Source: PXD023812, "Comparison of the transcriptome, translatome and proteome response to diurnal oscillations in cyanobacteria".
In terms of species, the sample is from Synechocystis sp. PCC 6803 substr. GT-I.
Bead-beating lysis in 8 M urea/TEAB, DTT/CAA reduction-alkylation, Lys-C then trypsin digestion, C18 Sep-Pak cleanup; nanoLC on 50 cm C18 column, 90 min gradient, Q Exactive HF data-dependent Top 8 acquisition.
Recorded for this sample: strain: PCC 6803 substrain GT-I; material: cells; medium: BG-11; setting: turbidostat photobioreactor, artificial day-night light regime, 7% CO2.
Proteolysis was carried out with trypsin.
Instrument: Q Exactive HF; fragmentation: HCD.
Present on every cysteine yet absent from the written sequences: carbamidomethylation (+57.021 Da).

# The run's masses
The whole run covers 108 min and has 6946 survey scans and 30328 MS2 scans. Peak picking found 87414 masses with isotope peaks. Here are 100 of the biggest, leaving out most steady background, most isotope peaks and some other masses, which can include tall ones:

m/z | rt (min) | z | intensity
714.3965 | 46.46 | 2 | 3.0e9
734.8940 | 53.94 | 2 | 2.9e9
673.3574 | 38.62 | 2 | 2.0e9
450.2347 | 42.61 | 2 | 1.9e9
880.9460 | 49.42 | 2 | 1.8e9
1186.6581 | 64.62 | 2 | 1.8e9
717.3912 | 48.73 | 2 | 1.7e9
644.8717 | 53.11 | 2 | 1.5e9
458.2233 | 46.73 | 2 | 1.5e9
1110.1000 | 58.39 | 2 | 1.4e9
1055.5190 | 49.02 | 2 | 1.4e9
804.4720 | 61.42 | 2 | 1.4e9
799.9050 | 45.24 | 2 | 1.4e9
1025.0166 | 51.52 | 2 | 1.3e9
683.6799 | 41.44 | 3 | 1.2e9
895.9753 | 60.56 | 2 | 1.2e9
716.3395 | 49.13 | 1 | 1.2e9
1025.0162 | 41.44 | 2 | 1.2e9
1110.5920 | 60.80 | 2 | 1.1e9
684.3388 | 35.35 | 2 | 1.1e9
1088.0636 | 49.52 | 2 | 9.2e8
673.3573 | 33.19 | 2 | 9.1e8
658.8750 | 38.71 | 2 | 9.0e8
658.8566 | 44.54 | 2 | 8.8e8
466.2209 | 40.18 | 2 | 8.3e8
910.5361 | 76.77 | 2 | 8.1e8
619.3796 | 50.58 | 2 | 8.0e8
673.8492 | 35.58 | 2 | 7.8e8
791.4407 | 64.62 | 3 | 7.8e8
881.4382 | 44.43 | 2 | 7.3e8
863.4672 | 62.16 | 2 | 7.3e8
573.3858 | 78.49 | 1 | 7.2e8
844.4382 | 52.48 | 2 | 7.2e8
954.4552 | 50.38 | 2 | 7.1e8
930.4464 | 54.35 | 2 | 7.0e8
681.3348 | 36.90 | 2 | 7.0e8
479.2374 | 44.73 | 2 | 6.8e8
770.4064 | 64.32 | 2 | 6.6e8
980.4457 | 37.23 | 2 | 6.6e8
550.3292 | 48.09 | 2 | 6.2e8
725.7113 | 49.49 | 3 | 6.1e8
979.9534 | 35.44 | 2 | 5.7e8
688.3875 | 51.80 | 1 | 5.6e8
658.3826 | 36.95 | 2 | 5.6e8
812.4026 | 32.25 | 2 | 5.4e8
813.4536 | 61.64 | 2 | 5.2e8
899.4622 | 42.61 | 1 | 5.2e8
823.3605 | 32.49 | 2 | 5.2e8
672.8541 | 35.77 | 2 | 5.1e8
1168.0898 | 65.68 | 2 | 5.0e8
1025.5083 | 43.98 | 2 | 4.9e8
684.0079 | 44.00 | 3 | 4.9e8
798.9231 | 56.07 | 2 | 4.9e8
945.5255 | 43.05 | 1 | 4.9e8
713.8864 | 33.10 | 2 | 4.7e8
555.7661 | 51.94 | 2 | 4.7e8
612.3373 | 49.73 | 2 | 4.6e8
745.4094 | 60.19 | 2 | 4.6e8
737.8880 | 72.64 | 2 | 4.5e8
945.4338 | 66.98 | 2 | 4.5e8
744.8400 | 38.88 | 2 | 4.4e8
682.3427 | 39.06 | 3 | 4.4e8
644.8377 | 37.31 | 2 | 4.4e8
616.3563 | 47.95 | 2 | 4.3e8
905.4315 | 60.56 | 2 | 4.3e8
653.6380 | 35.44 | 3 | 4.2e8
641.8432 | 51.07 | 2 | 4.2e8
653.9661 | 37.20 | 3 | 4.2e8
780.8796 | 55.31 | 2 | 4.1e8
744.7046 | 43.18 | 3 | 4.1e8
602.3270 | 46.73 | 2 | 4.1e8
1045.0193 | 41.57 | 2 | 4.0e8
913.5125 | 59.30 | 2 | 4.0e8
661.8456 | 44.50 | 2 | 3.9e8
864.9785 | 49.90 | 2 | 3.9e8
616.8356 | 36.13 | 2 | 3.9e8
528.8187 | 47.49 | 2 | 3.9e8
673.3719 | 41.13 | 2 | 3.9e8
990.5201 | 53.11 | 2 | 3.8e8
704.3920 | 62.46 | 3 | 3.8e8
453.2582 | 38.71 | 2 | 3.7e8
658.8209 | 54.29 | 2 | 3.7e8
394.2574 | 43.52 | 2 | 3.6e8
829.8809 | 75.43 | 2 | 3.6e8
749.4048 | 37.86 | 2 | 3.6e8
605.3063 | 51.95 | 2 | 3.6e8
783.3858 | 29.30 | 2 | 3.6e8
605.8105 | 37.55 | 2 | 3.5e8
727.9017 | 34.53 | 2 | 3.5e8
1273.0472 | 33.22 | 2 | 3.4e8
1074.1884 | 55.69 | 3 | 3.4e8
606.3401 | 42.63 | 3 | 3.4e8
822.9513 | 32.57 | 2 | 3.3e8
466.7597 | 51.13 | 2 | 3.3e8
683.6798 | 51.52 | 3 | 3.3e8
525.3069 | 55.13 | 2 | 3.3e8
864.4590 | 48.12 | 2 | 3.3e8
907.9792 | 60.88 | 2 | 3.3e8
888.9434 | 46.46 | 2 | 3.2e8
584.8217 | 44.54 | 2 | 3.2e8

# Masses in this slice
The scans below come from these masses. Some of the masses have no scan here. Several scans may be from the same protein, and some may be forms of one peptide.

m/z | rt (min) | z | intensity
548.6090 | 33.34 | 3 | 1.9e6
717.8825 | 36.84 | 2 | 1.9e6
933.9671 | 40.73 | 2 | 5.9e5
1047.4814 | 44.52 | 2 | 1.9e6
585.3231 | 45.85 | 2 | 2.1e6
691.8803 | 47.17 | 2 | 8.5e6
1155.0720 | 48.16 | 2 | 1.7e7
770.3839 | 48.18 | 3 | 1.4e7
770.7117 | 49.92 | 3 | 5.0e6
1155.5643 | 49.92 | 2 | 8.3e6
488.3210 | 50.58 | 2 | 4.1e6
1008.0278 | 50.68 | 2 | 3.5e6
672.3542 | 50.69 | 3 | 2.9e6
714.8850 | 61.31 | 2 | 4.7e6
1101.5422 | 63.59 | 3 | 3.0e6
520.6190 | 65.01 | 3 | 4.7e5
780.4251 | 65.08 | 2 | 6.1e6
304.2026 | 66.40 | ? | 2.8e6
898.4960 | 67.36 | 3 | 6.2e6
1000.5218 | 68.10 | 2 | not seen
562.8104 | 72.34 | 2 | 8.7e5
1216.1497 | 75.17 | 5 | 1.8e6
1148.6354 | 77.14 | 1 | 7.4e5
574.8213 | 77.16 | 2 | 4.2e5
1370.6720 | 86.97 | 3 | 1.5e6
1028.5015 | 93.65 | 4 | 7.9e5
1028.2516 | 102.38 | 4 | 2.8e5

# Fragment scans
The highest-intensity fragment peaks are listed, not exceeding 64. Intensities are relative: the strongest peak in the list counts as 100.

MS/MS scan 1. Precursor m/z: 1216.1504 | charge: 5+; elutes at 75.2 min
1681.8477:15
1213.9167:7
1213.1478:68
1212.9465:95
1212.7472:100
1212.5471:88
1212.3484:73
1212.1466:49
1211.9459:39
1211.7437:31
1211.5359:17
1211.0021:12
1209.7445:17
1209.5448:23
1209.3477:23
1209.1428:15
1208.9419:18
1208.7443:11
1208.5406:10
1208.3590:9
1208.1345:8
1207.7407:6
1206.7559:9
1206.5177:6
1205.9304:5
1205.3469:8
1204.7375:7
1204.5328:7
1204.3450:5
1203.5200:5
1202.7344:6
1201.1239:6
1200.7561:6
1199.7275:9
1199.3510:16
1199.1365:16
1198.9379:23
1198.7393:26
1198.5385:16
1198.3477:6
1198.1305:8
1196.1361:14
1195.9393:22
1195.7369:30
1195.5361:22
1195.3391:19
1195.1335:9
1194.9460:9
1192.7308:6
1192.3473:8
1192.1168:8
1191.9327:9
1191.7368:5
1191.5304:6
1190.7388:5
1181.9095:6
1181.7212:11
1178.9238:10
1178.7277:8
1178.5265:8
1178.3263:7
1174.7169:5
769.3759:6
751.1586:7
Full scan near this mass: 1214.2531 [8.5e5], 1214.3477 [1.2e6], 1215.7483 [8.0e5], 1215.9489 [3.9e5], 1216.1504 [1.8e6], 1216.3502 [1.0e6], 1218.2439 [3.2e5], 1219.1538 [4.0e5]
Fragment ions: nothing assigned
Candidates, best first: unassigned

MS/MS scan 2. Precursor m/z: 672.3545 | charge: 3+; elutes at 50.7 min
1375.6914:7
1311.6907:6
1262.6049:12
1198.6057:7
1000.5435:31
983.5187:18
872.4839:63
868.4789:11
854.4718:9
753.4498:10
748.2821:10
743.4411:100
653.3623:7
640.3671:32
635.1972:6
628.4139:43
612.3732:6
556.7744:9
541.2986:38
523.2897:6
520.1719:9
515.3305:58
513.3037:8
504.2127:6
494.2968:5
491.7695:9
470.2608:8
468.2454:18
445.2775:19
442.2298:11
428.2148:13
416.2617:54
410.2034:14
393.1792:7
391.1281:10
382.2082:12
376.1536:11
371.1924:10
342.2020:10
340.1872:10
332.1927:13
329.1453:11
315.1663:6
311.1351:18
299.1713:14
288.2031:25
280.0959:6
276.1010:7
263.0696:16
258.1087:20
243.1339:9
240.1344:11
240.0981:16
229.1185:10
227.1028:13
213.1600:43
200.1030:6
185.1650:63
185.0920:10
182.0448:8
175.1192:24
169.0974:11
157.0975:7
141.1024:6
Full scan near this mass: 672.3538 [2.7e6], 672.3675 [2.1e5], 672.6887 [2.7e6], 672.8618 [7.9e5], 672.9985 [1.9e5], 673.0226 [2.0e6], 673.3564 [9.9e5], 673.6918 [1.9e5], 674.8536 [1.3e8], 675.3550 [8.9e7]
Fragment ions: {"y1": 175.1192, "y2": 288.2031, "y3": 416.2617, "y4": 515.3305, "y5": 628.4139, "y6": 743.4411, "y7": 872.4839, "y8": 1000.5435, "y10": 1262.6049, "y11": 1375.6914, "b2": 213.1600, "b3": 342.2020, "b4": 470.2608, "b5": 541.2986, "b6": 640.3671, "b7": 753.4498, "b8": 868.4789, "y7-H2O": 854.4718, "y8-NH3": 983.5187, "y8-H2O(2+)": 491.7695, "y10-CH4SO": 1198.6057, "y11-CH4SO": 1311.6907, "b5-H2O": 523.2897, "a2": 185.1650, "a5": 513.3037, "a6": 612.3732, "internal QA": 200.1030, "internal ID": 229.1185, "internal EQ-H2O": 240.0981, "internal LE": 243.1339, "internal EQ": 258.1087, "internal DM(+15.99)": 263.0696, "internal M(+15.99)Q": 276.1010, "internal QAV": 299.1713, "internal EQA-H2O": 311.1351, "internal EQA": 329.1453, "internal LEQ": 371.1924, "internal IDM(+15.99)": 376.1536, "internal DM(+15.99)Q": 391.1281, "internal EQAV": 428.2148, "internal LEQA": 442.2298, "internal IDM(+15.99)Q": 504.2127, "internal DM(+15.99)QE": 520.1719}
Candidates, best first: {"VLEQAVIDM(+15.99)QEDLVQLR": 0.99}
Protein: Membrane-associated protein Vipp1 (vipp1, Q55707)

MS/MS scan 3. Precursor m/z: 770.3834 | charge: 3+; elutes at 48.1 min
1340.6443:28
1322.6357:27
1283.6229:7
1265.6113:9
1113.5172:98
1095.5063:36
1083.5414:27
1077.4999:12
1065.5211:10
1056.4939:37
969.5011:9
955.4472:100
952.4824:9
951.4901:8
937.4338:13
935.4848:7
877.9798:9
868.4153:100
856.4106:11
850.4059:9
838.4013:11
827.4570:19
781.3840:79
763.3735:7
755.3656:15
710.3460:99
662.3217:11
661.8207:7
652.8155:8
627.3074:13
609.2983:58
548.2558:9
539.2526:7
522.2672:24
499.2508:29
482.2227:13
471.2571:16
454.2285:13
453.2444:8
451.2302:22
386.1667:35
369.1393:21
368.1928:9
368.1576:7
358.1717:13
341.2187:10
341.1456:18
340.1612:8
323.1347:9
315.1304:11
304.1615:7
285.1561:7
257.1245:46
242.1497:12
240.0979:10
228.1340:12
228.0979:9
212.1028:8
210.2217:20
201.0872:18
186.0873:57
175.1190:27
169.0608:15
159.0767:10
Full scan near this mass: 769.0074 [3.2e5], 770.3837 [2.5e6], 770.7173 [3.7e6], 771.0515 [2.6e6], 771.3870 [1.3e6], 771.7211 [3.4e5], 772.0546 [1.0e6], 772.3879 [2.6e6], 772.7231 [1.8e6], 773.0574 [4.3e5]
Fragment ions: {"y1": 175.1190, "y2": 304.1615, "y3": 451.2302, "y4": 522.2672, "y5": 609.2983, "y6": 710.3460, "y7": 781.3840, "y8": 868.4153, "y9": 955.4472, "y10": 1056.4939, "y11": 1113.5172, "y13": 1283.6229, "y14": 1340.6443, "b2": 186.0873, "b3": 257.1245, "b4": 386.1667, "b5": 499.2508, "b6": 627.3074, "b7": 755.3656, "b8": 856.4106, "b9": 969.5011, "b11": 1083.5414, "y7-H2O": 763.3735, "y8-H2O": 850.4059, "y9-H2O": 937.4338, "y11-H2O": 1095.5063, "y11-H2O(2+)": 548.2558, "y13-H2O": 1265.6113, "y14-H2O": 1322.6357, "y14-H2O(2+)": 661.8207, "b2-NH3": 169.0608, "b3-NH3": 240.0979, "b4-H2O": 368.1576, "b4-NH3": 369.1393, "b5-NH3": 482.2227, "b8-H2O": 838.4013, "b9-H2O": 951.4901, "a4": 358.1717, "a5": 471.2571, "internal GT": 159.0767, "internal AE": 201.0872, "internal LGG": 228.1340, "internal LQ": 242.1497, "internal GGLG": 285.1561, "internal NAE": 315.1304, "internal LGGL": 341.2187, "y14-H2O(2+)+i": 662.3217}
Candidates, best first: {"ANAELQQTLGGLGTSSATSAFER": 0.99}
Protein: Membrane-associated protein Vipp1 (vipp1, Q55707)

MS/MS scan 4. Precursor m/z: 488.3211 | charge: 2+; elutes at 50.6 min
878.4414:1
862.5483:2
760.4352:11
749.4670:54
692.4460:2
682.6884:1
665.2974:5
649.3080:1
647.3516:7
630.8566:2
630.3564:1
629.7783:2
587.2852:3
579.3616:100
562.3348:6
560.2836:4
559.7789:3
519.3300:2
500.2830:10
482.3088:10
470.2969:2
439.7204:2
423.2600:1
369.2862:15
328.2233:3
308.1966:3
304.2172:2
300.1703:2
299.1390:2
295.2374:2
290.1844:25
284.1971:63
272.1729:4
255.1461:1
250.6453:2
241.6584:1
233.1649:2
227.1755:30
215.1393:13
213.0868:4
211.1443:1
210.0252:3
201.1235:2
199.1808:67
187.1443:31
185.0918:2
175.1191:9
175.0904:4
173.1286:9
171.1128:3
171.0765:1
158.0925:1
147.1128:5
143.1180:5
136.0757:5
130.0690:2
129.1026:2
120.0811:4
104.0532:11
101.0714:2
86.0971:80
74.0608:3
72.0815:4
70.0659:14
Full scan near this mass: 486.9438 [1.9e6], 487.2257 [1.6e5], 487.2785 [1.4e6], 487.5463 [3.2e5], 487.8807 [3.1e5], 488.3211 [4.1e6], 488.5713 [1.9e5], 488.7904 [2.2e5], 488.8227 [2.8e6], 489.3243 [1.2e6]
Fragment ions: {"y1": 175.1191, "y2": 272.1729, "y4": 482.3088, "y4(2+)": 241.6584, "y5": 579.3616, "y5(2+)": 290.1844, "y6": 692.4460, "y7": 749.4670, "y8": 862.5483, "b2": 227.1755, "b3": 284.1971, "y1-NH3": 158.0925, "y2-NH3": 255.1461, "y5-NH3": 562.3348, "a2": 199.1808, "internal IG-CO": 143.1180, "internal IG": 171.1128, "internal LP": 211.1443, "internal LPP": 308.1966, "P immonium": 70.0659, "L/I immonium": 86.0971}
Candidates, best first: {"LIGLPPLPR": 0.99}
Protein: HlyB family (hlyB, P74176)
Looks chimeric with: TILFPLDR/2 at m/z 487.79, with b2 215.1393, b3 328.2233, y4 500.2830, y5 647.3516, y6 760.4352

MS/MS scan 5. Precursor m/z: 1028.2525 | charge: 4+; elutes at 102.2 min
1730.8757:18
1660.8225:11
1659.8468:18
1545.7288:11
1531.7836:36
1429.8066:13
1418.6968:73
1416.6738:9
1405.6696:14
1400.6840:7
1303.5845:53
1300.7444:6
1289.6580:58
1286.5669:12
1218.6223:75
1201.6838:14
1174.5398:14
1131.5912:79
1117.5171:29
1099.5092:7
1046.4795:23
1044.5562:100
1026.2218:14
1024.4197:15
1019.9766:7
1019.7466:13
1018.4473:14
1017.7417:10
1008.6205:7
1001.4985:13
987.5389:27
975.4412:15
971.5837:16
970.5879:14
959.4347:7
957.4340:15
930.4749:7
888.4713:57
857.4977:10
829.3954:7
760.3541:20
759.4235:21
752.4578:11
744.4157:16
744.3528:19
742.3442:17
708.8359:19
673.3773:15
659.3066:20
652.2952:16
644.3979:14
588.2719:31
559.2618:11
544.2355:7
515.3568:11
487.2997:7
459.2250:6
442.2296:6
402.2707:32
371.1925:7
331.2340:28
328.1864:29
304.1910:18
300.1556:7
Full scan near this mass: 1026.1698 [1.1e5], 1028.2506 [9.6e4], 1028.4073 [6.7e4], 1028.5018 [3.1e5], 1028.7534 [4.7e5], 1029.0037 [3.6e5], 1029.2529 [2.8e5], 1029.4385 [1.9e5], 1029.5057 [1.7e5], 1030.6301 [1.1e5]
Fragment ions: {"y3": 331.2340, "y4": 402.2707, "y5": 515.3568, "y6": 644.3979, "y7": 759.4235, "y8": 888.4713, "y9": 987.5389, "y10": 1044.5562, "y11": 1131.5912, "y12": 1218.6223, "y13": 1289.6580, "y14": 1418.6968, "y15": 1531.7836, "y16": 1659.8468, "y17": 1730.8757, "b3": 328.1864, "b4": 459.2250, "b5": 588.2719, "b6": 659.3066, "b7": 760.3541, "b9": 975.4412, "b10": 1046.4795, "b11": 1117.5171, "b12": 1174.5398, "b13": 1303.5845, "b14": 1416.6738, "y14-H2O": 1400.6840, "y18-H2O(2+)": 930.4749, "b7-H2O": 742.3442, "b9-H2O": 957.4340, "b11-H2O": 1099.5092, "b13-NH3": 1286.5669, "internal GEL": 300.1556, "internal QLE": 371.1925, "internal AQLE": 442.2296}
Candidates, best first: {"VLDMEATSQAAGELAGFGIENQFAQLEASSGVEDELAALK": 0.99}
Protein: Membrane-associated protein Vipp1 (vipp1, Q55707)

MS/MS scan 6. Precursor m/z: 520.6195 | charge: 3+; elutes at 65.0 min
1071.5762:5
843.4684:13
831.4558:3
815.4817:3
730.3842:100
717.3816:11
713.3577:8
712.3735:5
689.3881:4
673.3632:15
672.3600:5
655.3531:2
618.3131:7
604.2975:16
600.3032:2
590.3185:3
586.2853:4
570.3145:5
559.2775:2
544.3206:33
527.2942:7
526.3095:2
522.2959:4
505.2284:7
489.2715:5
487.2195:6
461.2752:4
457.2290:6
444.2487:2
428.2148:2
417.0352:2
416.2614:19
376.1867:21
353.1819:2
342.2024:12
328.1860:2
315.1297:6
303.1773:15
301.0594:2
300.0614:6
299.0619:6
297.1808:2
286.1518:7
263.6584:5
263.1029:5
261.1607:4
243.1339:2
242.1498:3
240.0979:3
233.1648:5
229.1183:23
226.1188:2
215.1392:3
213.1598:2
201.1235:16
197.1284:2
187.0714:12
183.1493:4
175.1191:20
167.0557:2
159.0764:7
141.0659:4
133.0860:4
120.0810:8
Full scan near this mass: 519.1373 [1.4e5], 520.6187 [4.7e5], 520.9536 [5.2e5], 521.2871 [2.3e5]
Fragment ions: {"y1": 175.1191, "y2": 303.1773, "y3": 416.2614, "y4": 544.3206, "y5": 673.3632, "y6": 730.3842, "y7": 843.4684, "y9": 1071.5762, "b2": 229.1183, "b3": 342.2024, "b4": 489.2715, "b5": 604.2975, "b6": 717.3816, "y2-NH3": 286.1518, "y4-H2O": 526.3095, "y4-NH3": 527.2942, "y5-H2O": 655.3531, "y6-H2O": 712.3735, "y6-NH3": 713.3577, "b5-H2O": 586.2853, "a2": 201.1235, "a4": 461.2752, "a6": 689.3881, "internal GE-CO": 159.0764, "internal GE": 187.0714, "internal EL-CO": 215.1392, "internal LF-CO": 233.1648, "internal QL": 242.1498, "internal EL": 243.1339, "internal LF": 261.1607, "internal FD": 263.1029, "internal GEQ": 315.1297, "internal LFD": 376.1867, "internal LGEQ": 428.2148, "internal ELFD": 505.2284, "F immonium": 120.0810}
Candidates, best first: {"VELFDLLGEQLQR": 0.99}
Protein: HlyB family (hlyB, P74176)

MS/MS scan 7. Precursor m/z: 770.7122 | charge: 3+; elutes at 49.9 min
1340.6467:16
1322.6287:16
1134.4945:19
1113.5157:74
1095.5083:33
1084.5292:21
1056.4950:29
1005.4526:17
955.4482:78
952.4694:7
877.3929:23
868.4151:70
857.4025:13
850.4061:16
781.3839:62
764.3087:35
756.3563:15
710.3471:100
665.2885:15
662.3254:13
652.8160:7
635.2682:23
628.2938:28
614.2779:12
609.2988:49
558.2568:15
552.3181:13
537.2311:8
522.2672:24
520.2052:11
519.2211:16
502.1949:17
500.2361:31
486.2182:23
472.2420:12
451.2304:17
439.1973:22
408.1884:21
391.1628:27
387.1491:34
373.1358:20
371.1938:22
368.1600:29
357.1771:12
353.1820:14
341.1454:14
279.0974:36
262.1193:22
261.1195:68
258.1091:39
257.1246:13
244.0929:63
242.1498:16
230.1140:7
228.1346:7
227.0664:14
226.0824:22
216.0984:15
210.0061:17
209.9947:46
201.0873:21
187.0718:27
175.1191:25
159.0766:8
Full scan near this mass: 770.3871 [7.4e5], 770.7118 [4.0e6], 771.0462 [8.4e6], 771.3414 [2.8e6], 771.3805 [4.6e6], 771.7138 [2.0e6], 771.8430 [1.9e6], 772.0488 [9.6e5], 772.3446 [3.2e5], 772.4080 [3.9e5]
Against scan 3, this peptide measures about 0.99 Da heavier. Shared peaks include scan 3's y5, y6, y7, y8, y9, y10, y11 and y14. Shifted by that mass: scan 3's b2 to 187.0718, b3 to 258.1091, b4 to 387.1491, b5 to 500.2361, b6 to 628.2938.
Fragment ions: {"y1": 175.1191, "y3": 451.2304, "y4": 522.2672, "y5": 609.2988, "y6": 710.3471, "y7": 781.3839, "y8": 868.4151, "y9": 955.4482, "y10": 1056.4950, "y11": 1113.5157, "y14": 1340.6467, "b2": 187.0718, "b3": 258.1091, "b4": 387.1491, "b5": 500.2361, "b6": 628.2938, "b7": 756.3563, "b8": 857.4025, "b11": 1084.5292, "y8-H2O": 850.4061, "y11-H2O": 1095.5083, "y14-H2O": 1322.6287, "b9-H2O": 952.4694, "a2": 159.0766, "a3": 230.1140, "a5": 472.2420, "internal AE": 201.0873, "internal LGG": 228.1346, "internal LQ": 242.1498, "internal QQ": 257.1246, "internal ELQ-H2O": 353.1820, "internal ELQ": 371.1938}
Candidates, best first: {"AN(+0.98)AELQQTLGGLGTSSATSAFER": 0.95}
Protein: Membrane-associated protein Vipp1 (vipp1, Q55707)

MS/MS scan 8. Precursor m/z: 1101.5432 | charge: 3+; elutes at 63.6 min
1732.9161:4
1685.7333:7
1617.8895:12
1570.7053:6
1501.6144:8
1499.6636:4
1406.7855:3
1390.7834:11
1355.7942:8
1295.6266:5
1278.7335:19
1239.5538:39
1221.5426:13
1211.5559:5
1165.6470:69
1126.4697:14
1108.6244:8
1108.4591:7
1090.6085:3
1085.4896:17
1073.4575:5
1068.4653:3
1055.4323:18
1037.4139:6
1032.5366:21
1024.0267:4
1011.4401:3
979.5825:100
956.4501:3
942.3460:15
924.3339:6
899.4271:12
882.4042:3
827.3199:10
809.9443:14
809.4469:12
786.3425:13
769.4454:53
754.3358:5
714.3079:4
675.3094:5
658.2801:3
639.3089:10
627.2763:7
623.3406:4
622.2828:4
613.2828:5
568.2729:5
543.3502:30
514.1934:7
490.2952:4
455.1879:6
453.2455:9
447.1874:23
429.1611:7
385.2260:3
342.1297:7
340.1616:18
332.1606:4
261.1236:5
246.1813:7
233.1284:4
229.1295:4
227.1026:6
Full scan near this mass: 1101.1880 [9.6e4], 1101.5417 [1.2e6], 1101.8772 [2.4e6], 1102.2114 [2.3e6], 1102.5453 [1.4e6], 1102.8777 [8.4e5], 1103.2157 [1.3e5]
Fragment ions: {"y2": 246.1813, "y5": 543.3502, "y7": 769.4454, "y7(2+)": 385.2260, "y9": 979.5825, "y9(2+)": 490.2952, "y10": 1108.6244, "y11": 1165.6470, "y12": 1278.7335, "y13": 1406.7855, "y15": 1617.8895, "y15(2+)": 809.4469, "y16": 1732.9161, "y19(2+)": 1032.5366, "b6": 613.2828, "b9": 1011.4401, "b10": 1126.4697, "b11": 1239.5538, "b13": 1499.6636, "b14": 1570.7053, "b15": 1685.7333, "y10-H2O": 1090.6085, "y19-NH3(2+)": 1024.0267, "b10-H2O": 1108.4591, "b11-H2O": 1221.5426, "a11": 1211.5559, "internal PE": 227.1026, "internal PY-CO": 233.1284, "internal PY": 261.1236, "internal PYA": 332.1606, "internal PNQ": 340.1616, "internal PED": 342.1297, "internal PEDS": 429.1611, "internal PYAD": 447.1874, "internal PNQL": 453.2455, "internal DPNQ": 455.1879, "internal PWDD": 514.1934, "internal PEPTVV": 623.3406, "internal PWDDI": 627.2763, "internal PNQLGE": 639.3089, "internal PYADPN": 658.2801, "y15(2+)+i": 809.9443}
Candidates, best first: {"LAPEDSPWDDIPYADPNQLGEPLPEPTVVK": 0.99}
Protein: HlyB family (hlyB, P74176)

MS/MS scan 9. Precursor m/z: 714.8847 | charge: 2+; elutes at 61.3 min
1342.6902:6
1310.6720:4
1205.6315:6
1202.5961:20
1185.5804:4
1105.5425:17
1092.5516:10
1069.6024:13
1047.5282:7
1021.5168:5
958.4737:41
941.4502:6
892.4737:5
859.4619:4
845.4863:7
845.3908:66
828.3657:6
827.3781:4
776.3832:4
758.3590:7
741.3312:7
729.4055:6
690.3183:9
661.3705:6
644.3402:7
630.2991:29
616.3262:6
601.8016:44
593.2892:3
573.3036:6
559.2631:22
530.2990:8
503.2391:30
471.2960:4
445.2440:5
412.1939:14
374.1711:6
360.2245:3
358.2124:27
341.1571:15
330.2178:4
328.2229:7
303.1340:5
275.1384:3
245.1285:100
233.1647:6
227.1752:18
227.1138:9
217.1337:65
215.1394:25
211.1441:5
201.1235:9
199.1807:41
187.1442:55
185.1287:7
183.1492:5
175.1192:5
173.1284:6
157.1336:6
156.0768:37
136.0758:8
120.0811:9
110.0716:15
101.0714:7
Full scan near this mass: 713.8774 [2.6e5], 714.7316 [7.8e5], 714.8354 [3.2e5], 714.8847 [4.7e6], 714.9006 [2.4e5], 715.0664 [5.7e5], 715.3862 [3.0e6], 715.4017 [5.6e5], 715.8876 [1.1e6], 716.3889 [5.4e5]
Fragment ions: {"y1": 156.0768, "y2": 227.1138, "y3": 341.1571, "y4": 412.1939, "y5": 559.2631, "y6": 630.2991, "y7": 758.3590, "y8": 845.3908, "y9": 958.4737, "y10": 1105.5425, "y11": 1202.5961, "y11(2+)": 601.8016, "b2": 227.1752, "b4": 471.2960, "y7-NH3": 741.3312, "y8-H2O": 827.3781, "y8-NH3": 828.3657, "y9-NH3": 941.4502, "y11-NH3(2+)": 593.2892, "a2": 199.1807, "internal IS-CO": 173.1284, "internal LP-CO": 183.1492, "internal IS": 201.1235, "internal LP": 211.1441, "internal PF-CO": 217.1337, "internal PF": 245.1285, "internal LPF": 358.2124, "internal PFIS": 445.2440, "internal PFISQ": 573.3036, "internal PFISQA": 644.3402, "Q immonium": 101.0714, "H immonium": 110.0716, "F immonium": 120.0811}
Candidates, best first: {"LLPFISQAFANAH": 0.99}
Protein: Sll0854 protein (sll0854, P73746)

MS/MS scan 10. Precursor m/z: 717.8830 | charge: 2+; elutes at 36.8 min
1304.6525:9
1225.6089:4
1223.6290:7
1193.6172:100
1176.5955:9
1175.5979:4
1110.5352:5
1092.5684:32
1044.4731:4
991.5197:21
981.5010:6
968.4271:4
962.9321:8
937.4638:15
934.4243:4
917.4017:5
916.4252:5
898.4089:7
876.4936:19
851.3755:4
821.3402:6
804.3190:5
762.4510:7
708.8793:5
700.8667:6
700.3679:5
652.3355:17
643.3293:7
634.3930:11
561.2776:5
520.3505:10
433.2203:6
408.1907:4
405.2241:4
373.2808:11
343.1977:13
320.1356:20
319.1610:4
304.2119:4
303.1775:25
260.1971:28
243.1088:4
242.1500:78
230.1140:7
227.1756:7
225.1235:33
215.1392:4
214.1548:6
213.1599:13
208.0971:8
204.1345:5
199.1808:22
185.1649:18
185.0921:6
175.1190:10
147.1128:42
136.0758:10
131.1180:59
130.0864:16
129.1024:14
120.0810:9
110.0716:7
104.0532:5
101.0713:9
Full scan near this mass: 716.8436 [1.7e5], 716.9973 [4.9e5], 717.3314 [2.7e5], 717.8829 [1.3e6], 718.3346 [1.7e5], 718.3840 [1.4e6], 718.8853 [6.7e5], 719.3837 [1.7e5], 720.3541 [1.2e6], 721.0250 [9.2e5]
Fragment ions: {"y1": 147.1128, "y2": 260.1971, "y3": 373.2808, "y4": 520.3505, "y5": 634.3930, "y6": 762.4510, "y7": 876.4936, "y8": 991.5197, "y9": 1092.5684, "y10": 1193.6172, "b2": 242.1500, "b3": 343.1977, "y1-H2O": 129.1024, "y1-NH3": 130.0864, "y10-H2O": 1175.5979, "y10-NH3": 1176.5955, "y11-NH3": 1304.6525, "y11-H2O(2+)": 652.3355, "b2-NH3": 225.1235, "b9-H2O": 1044.4731, "a2": 214.1548, "parent-H2O(2+)": 708.8793, "internal II-CO": 199.1808, "internal II": 227.1756, "internal QT": 230.1140, "internal NQ": 243.1088, "Q immonium": 101.0713, "F immonium": 120.0810}
Candidates, best first: {"IQTTDNQNFIIK": 0.99}
Protein: Sll0283 protein (sll0283, Q55913)

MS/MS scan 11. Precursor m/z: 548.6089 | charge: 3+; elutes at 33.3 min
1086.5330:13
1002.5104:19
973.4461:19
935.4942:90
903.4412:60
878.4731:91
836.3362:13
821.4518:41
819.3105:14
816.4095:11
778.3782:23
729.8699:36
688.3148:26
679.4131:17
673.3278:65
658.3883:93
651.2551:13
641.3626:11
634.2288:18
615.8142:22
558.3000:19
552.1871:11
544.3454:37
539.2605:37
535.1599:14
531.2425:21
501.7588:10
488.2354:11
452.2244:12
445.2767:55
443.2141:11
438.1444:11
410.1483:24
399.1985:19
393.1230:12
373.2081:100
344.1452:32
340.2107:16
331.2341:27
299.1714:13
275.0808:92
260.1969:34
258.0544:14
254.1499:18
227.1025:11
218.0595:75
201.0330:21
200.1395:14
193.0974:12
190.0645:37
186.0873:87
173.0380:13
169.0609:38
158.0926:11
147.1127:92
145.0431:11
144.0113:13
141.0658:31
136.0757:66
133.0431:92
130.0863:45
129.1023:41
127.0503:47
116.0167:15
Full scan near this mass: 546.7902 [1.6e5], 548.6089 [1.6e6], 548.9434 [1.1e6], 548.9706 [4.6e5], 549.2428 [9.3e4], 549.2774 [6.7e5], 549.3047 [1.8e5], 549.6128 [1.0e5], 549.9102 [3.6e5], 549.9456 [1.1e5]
Fragment ions: {"y1": 147.1127, "y3": 373.2081, "y4": 488.2354, "y6": 688.3148, "y7": 816.4095, "y8": 903.4412, "y8(2+)": 452.2244, "y9": 1002.5104, "y9(2+)": 501.7588, "y10(2+)": 558.3000, "y11(2+)": 615.8142, "y12(2+)": 673.3278, "y13(2+)": 729.8699, "b2": 186.0873, "b3": 299.1714, "y1-H2O": 129.1023, "y1-NH3": 130.0863, "y14-NH3(2+)": 778.3782, "b2-NH3": 169.0609, "a2": 158.0926, "internal LN(+0.98)D": 344.1452, "internal N(+0.98)DLV": 443.2141}
Candidates, best first: {"ANLN(+0.98)DLVSKAEDPEK": 0.99}
Protein: Membrane-associated protein Vipp1 (vipp1, Q55707)

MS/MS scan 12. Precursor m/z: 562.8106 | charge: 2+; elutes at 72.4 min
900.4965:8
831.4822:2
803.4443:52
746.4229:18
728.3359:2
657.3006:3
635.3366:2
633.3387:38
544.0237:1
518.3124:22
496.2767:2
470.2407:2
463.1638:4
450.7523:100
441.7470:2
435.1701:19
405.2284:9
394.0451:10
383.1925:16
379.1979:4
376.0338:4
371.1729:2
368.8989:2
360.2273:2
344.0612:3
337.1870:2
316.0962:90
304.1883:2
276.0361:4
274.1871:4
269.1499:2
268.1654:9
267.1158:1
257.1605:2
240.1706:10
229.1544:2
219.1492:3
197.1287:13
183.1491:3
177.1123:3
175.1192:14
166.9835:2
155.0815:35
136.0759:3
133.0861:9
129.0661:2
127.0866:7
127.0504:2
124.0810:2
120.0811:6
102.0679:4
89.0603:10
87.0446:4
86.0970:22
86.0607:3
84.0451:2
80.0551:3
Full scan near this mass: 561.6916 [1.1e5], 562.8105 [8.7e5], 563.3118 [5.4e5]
Fragment ions: {"y1": 175.1192, "y2": 274.1871, "y3": 405.2284, "y4": 518.3124, "y5": 633.3387, "y6": 746.4229, "y7": 803.4443, "y8": 900.4965, "y8(2+)": 450.7523, "b4": 379.1979, "y2-NH3": 257.1605, "y8-H2O(2+)": 441.7470, "a1": 84.0451, "a2": 197.1287, "internal PG-CO": 127.0866, "internal PG": 155.0815, "internal IPG": 268.1654, "internal PGLD": 383.1925, "internal PGLDL": 496.2767, "L/I immonium": 86.0970}
Candidates, best first: {"(-17.03)-QIPGLDLMVR": 0.99}
Protein: Sll1280 protein (sll1280, P73529)

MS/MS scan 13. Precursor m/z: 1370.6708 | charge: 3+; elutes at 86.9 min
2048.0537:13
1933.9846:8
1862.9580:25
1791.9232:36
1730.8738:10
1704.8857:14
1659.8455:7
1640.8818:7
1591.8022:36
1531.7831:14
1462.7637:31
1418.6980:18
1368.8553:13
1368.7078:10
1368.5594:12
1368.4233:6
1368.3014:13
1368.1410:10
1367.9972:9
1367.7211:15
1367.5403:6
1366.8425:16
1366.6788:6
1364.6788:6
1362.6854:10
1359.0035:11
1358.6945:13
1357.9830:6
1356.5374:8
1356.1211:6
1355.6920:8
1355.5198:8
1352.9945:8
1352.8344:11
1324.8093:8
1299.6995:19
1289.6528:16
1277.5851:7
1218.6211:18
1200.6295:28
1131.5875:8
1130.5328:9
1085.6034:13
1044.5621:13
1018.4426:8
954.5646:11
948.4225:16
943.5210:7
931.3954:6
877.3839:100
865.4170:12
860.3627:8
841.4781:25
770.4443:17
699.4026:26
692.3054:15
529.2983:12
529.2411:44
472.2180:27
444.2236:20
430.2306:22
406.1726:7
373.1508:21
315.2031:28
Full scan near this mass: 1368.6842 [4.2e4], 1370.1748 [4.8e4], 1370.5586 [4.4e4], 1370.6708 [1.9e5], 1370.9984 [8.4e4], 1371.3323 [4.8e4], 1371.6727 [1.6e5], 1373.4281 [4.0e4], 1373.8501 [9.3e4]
The same neutral mass as scan 5, in a different charge state, but 15 min earlier. Shared peaks include scan 5's y10, y11, y12, y13, y14, y15, y16 and y17.
Fragment ions: {"y10": 1044.5621, "y11": 1131.5875, "y12": 1218.6211, "y13": 1289.6528, "y14": 1418.6980, "y15": 1531.7831, "y16": 1659.8455, "y17": 1730.8738}
Candidates, best first: {"VLDMEATSQAAGELAGFGIENQFAQLEASSGVEDELAALK": 0.60, "other": 0.40}
Protein: Membrane-associated protein Vipp1 (vipp1, Q55707), if the peptide is right

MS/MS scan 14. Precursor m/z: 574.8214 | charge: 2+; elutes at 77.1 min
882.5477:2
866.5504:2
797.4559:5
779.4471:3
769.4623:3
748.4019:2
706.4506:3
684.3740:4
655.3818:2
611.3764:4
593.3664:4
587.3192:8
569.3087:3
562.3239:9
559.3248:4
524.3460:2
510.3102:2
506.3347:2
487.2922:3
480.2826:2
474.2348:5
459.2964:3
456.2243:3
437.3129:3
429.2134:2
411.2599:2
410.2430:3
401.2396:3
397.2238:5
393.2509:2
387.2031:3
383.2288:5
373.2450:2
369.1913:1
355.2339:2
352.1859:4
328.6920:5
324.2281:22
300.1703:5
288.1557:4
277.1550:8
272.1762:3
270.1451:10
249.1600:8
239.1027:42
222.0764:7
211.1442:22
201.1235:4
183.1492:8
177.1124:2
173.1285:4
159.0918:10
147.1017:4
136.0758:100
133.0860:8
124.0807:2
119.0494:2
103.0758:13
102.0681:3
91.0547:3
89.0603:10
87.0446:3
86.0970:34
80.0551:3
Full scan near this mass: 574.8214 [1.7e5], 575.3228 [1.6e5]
Fragment ions: {"y2": 239.1027, "y3": 352.1859, "y5": 562.3239, "y6": 748.4019, "b2": 201.1235, "b3": 288.1557, "b4": 401.2396, "b5": 587.3192, "b6": 684.3740, "b7": 797.4559, "b3-H2O": 270.1451, "b4-H2O": 383.2288, "b5-H2O": 569.3087, "b7-H2O": 779.4471, "a2": 173.1285, "a4": 373.2450, "a5": 559.3248, "a7": 769.4623, "internal PL-CO": 183.1492, "internal PL": 211.1442, "internal LY-CO": 249.1600, "internal LW-CO": 272.1762, "internal LY": 277.1550, "internal LW": 300.1703, "internal PLL": 324.2281, "internal SLW-H2O": 369.1913, "internal SLW": 387.2031, "internal LWP": 397.2238, "internal SSLW": 474.2348, "internal PLLY": 487.2922, "internal LWPL": 510.3102, "L/I immonium": 86.0970, "Y immonium": 136.0758, "W immonium": 159.0918}
Candidates, best first: {"LSSLWPLLYG": 0.99}
Protein: NAD(P)H-quinone oxidoreductase subunit K 1 (ndhK1, P19050)

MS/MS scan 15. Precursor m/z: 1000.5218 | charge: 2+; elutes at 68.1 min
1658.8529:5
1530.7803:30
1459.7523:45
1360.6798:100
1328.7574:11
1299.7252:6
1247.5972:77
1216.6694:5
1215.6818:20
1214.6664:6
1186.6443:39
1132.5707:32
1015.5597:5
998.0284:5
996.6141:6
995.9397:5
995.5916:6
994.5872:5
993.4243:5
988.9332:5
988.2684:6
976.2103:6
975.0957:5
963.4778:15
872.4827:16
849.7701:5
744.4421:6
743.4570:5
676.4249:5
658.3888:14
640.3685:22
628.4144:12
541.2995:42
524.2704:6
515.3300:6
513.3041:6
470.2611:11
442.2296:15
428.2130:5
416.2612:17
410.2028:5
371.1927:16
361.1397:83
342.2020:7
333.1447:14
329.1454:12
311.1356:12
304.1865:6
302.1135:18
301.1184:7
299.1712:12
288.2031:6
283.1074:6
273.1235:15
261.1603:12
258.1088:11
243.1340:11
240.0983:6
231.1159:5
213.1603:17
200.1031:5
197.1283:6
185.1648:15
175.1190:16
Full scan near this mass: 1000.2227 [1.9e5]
Compared with scan 2, this peptide measures about 15.01 Da lighter. The peaks in common include that scan's b5, b6, y1, y2, y3, y4, y5 and y7. Shifted by that mass: that scan's y10 to 1247.5972, y11 to 1360.6798.
Fragment ions: {"y1": 175.1190, "y2": 288.2031, "y3": 416.2612, "y4": 515.3300, "y5": 628.4144, "y7": 872.4827, "y9": 1132.5707, "y10": 1247.5972, "y11": 1360.6798, "y12": 1459.7523, "y13": 1530.7803, "y14": 1658.8529, "b2": 213.1603, "b3": 342.2020, "b4": 470.2611, "b5": 541.2995, "b6": 640.3685, "b5-NH3": 524.2704, "a2": 185.1648, "a5": 513.3041, "internal QA": 200.1031, "internal EQ-H2O": 240.0983, "internal LE": 243.1340, "internal EQ": 258.1088, "internal QAV": 299.1712, "internal EQA-H2O": 311.1356, "internal EQA": 329.1454, "internal LEQ": 371.1927, "internal EQAV": 428.2130, "internal LEQA": 442.2296}
Candidates, best first: {"VLEQAVIDMQ(+0.98)EDLVQLR": 0.98}
Protein: Membrane-associated protein Vipp1 (vipp1, Q55707)

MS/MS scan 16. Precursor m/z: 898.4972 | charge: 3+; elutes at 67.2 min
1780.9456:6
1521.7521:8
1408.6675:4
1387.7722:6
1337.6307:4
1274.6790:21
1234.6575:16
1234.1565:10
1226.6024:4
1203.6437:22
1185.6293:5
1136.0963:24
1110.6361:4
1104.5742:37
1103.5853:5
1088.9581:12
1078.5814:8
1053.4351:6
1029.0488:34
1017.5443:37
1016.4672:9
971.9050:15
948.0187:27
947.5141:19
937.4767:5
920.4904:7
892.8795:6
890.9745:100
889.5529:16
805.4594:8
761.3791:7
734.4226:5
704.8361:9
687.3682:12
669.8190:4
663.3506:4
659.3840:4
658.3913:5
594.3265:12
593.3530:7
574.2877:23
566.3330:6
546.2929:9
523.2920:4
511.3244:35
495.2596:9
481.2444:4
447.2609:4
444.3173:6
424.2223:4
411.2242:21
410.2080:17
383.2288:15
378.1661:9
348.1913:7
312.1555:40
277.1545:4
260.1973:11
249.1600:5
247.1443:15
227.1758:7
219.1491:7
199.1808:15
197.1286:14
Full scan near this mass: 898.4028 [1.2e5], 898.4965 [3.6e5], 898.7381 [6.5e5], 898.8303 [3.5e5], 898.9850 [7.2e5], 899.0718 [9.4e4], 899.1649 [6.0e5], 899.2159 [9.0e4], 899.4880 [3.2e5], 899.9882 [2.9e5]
Fragment ions: {"y2": 260.1973, "y4": 444.3173, "y16": 1780.9456, "y16(2+)": 890.9745, "y17(2+)": 947.5141, "y18(2+)": 1029.0488, "y19(2+)": 1078.5814, "y20(2+)": 1136.0963, "y21(2+)": 1185.6293, "y22(2+)": 1234.1565, "b2": 227.1758, "a2": 199.1808, "internal PVD": 312.1555, "internal DVY": 378.1661, "internal PVDV": 411.2242, "internal PVDVY": 574.2877, "internal PVDVYI": 687.3682, "y17(2+)+i": 948.0187, "y22(2+)+i": 1234.6575}
Candidates, best first: {"LIPVDVYIPGCPPRPEAIFDAIIK": 0.90}
Protein: NAD(P)H-quinone oxidoreductase subunit K 1 (ndhK1, P19050)

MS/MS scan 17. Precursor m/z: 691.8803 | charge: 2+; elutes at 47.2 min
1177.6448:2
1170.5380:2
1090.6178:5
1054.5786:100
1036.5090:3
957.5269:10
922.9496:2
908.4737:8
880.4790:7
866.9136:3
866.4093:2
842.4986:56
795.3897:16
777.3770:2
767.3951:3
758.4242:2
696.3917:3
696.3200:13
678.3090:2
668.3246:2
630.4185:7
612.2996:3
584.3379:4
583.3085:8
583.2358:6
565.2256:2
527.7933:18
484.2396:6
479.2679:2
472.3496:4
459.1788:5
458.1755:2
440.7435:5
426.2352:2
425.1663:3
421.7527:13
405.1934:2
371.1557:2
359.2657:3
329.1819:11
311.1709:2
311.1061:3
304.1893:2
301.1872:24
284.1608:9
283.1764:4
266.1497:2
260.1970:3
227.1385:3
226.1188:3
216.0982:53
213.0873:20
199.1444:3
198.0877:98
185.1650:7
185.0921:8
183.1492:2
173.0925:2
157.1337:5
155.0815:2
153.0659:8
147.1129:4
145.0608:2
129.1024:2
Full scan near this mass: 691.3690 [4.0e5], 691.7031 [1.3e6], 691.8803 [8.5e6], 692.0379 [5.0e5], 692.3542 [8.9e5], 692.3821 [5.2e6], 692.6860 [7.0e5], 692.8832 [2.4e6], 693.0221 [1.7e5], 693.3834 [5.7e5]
Fragment ions: {"y1": 147.1129, "y2": 260.1970, "y3": 359.2657, "y4": 472.3496, "y6": 630.4185, "y8": 842.4986, "y8(2+)": 421.7527, "y9": 957.5269, "y9(2+)": 479.2679, "y10": 1054.5786, "y10(2+)": 527.7933, "y11(2+)": 584.3379, "b2": 145.0608, "b3": 216.0982, "b4": 329.1819, "b5": 426.2352, "y1-H2O": 129.1024, "b3-H2O": 198.0877, "b4-H2O": 311.1709, "a4": 301.1872, "internal PD-CO": 185.0921, "internal PD": 213.0873, "internal PDSA": 371.1557, "internal PDPD": 425.1663, "internal PDSAL": 484.2396, "internal PDPDSA": 583.2358, "internal PDSALV": 583.3085}
Candidates, best first: {"GSALPDPDSALVLK": 0.99}
Protein: HlyB family (hlyB, P74176)

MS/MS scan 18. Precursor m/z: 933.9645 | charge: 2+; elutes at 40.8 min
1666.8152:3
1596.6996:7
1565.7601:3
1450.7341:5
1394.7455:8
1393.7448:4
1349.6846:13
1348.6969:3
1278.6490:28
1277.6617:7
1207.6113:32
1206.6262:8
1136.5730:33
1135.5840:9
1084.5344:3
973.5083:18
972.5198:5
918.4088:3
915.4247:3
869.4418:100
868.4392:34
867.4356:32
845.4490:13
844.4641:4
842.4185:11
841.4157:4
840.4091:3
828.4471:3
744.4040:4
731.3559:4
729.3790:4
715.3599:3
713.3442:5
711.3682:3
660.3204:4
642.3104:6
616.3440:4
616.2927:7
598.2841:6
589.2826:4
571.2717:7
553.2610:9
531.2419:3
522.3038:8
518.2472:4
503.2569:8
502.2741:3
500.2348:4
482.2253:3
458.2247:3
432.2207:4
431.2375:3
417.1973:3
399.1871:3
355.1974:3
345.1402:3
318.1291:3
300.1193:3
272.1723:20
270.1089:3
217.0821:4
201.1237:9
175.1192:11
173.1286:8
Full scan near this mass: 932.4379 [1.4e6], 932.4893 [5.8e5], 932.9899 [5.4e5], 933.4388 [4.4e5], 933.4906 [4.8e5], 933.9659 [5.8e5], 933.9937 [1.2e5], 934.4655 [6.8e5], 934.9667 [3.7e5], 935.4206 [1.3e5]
Fragment ions: {"y1": 175.1192, "y3": 432.2207, "y4": 503.2569, "y5": 616.3440, "y6": 744.4040, "y7": 845.4490, "y8": 973.5083, "y9": 1136.5730, "y10": 1207.6113, "y11": 1278.6490, "y12": 1349.6846, "y13": 1450.7341, "y14": 1565.7601, "y15": 1666.8152, "b2": 201.1237, "b4": 417.1973, "b5": 518.2472, "b6": 589.2826, "b7": 660.3204, "b8": 731.3559, "b4-H2O": 399.1871, "b5-H2O": 500.2348, "b6-H2O": 571.2717, "b7-H2O": 642.3104, "b8-H2O": 713.3442, "a2": 173.1286, "internal TD": 217.0821, "internal TDT-H2O": 300.1193, "internal TDT": 318.1291}
Candidates, best first: {"SLTDTAAAYQTQLAQQ(+0.98)R": 0.50, "SLTDTAAAYQTQLAQ(+0.98)QR": 0.45}
Protein: Membrane-associated protein Vipp1 (vipp1, Q55707)

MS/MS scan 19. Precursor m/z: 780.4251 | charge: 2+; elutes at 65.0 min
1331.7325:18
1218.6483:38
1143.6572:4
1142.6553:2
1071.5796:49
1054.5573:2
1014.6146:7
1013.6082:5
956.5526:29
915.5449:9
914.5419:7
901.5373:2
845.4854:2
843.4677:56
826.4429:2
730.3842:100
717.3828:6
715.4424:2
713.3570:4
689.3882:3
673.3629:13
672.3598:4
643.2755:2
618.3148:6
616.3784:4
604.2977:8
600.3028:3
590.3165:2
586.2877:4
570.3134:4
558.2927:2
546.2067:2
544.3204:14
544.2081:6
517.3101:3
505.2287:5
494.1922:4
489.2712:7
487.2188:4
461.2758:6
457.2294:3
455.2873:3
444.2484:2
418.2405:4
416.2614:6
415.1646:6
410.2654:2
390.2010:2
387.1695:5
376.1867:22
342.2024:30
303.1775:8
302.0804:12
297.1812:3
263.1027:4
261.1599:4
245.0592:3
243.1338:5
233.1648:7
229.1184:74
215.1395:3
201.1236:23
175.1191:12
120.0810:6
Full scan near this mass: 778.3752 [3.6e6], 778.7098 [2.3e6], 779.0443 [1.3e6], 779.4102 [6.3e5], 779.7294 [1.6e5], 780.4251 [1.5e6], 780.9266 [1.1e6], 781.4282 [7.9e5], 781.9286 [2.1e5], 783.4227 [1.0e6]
Same neutral mass as scan 6, in a different charge state and at about the same time. The peaks in common include scan 6's y1, y2, y3, y4, y5, y6, y7 and y9.
Fragment ions: {"y1": 175.1191, "y2": 303.1775, "y3": 416.2614, "y4": 544.3204, "y5": 673.3629, "y6": 730.3842, "y7": 843.4677, "y8": 956.5526, "y9": 1071.5796, "y10": 1218.6483, "y11": 1331.7325, "b2": 229.1184, "b3": 342.2024, "b4": 489.2712, "b5": 604.2977, "b6": 717.3828, "y6-NH3": 713.3570, "y7-NH3": 826.4429, "y9-NH3": 1054.5573, "b5-H2O": 586.2877, "a2": 201.1236, "a4": 461.2758, "a6": 689.3882, "internal EL-CO": 215.1395, "internal LF-CO": 233.1648, "internal EL": 243.1338, "internal LF": 261.1599, "internal FD": 263.1027, "internal LFD": 376.1867, "internal ELF": 390.2010, "internal ELFD": 505.2287, "F immonium": 120.0810}
Candidates, best first: {"VELFDLLGEQLQR": 0.99}
Protein: HlyB family (hlyB, P74176)

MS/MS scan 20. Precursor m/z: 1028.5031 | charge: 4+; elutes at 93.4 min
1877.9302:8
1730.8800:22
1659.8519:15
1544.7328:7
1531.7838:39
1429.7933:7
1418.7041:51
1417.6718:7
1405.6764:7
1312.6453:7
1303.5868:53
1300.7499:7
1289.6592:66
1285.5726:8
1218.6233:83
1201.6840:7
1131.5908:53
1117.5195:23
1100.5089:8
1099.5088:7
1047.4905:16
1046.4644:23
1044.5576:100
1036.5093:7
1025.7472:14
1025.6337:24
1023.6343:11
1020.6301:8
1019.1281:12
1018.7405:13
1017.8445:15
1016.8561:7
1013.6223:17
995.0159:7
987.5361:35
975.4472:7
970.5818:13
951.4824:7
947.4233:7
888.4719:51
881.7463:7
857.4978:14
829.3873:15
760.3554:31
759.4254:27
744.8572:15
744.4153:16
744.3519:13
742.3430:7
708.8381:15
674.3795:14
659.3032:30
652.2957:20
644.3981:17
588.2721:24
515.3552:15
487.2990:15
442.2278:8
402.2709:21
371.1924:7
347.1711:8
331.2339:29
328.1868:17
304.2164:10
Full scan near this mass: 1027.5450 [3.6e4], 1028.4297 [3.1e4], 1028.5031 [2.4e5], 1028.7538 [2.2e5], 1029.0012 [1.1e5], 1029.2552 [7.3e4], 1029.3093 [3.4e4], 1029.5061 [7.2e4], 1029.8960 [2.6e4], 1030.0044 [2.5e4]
Fragment ions: {"y3": 331.2339, "y4": 402.2709, "y5": 515.3552, "y6": 644.3981, "y7": 759.4254, "y8": 888.4719, "y9": 987.5361, "y10": 1044.5576, "y11": 1131.5908, "y12": 1218.6233, "y13": 1289.6592, "y14": 1418.7041, "y15": 1531.7838, "y16": 1659.8519, "y17": 1730.8800, "b3": 328.1868, "b5": 588.2721, "b6": 659.3032, "b7": 760.3554, "b9": 975.4472, "b11": 1117.5195, "b13": 1303.5868, "b16": 1544.7328, "b7-H2O": 742.3430, "b11-H2O": 1099.5088, "b13-H2O": 1285.5726, "internal QFA": 347.1711, "internal QLE": 371.1924, "internal AQLE": 442.2278, "b11-H2O+i": 1100.5089}
Candidates, best first: {"VLDMEATSQAAGELAGFGIENQFAQLEASSGVEDELAALK at M+1": 0.98}
Protein: Membrane-associated protein Vipp1 (vipp1, Q55707)

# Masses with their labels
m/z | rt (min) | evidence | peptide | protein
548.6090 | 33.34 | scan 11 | ANLN(+0.98)DLVSKAEDPEK | vipp1
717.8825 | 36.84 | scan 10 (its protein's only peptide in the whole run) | IQTTDNQNFIIK | Sll0283 protein (Q55913) (rests on one peptide)
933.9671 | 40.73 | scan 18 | SLTDTAAAYQTQLAQQ(+0.98)R (site uncertain) | vipp1
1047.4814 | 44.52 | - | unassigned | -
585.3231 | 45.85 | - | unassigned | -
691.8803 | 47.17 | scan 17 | GSALPDPDSALVLK | hlyB
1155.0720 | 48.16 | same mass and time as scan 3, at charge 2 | ANAELQQTLGGLGTSSATSAFER | vipp1
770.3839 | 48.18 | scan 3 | ANAELQQTLGGLGTSSATSAFER | vipp1
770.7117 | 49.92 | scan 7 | AN(+0.98)AELQQTLGGLGTSSATSAFER | vipp1
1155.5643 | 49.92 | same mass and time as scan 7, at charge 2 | AN(+0.98)AELQQTLGGLGTSSATSAFER | vipp1
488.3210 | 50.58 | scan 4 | LIGLPPLPR | hlyB
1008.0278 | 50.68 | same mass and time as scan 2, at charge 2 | VLEQAVIDM(+15.99)QEDLVQLR | vipp1
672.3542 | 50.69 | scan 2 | VLEQAVIDM(+15.99)QEDLVQLR | vipp1
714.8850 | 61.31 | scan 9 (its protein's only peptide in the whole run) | LLPFISQAFANAH | Sll0854 protein (P73746) (rests on one peptide)
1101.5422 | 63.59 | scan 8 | LAPEDSPWDDIPYADPNQLGEPLPEPTVVK | hlyB
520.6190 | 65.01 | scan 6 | VELFDLLGEQLQR | hlyB
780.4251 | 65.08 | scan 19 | VELFDLLGEQLQR | hlyB
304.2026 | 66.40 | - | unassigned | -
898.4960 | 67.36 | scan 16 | LIPVDVYIPGCPPRPEAIFDAIIK | ndhK1
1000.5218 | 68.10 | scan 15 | VLEQAVIDMQ(+0.98)EDLVQLR | vipp1
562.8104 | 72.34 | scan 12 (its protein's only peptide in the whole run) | (-17.03)-QIPGLDLMVR | Sll1280 protein (P73529) (rests on one peptide)
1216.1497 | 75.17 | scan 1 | unassigned | -
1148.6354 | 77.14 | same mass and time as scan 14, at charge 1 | LSSLWPLLYG | ndhK1
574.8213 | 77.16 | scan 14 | LSSLWPLLYG | ndhK1
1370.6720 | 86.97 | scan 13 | VLDMEATSQAAGELAGFGIENQFAQLEASSGVEDELAALK (uncertain) | vipp1, if the peptide is right
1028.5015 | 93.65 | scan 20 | VLDMEATSQAAGELAGFGIENQFAQLEASSGVEDELAALK at M+1 | vipp1
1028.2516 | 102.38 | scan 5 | VLDMEATSQAAGELAGFGIENQFAQLEASSGVEDELAALK | vipp1

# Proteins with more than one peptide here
- Scans 2, 3, 5, 7, 11, 15, 18 and 20: 5 peptides of Membrane-associated protein Vipp1 (vipp1, Q55707). These scans cover residues 13-44, 96-112, 148-170 and 175-214 of its 267 residues. Scan 13 may belong here too.
- Scans 4, 6, 8, 17 and 19: 4 peptides of HlyB family (hlyB, P74176). These scans cover residues 137-149, 204-217, 224-232 and 260-289 of its 1011 residues.
- Scans 14 and 16: 2 peptides of NAD(P)H-quinone oxidoreductase subunit K 1 (ndhK1, P19050). These scans cover residues 50-59 and 148-171 of its 248 residues.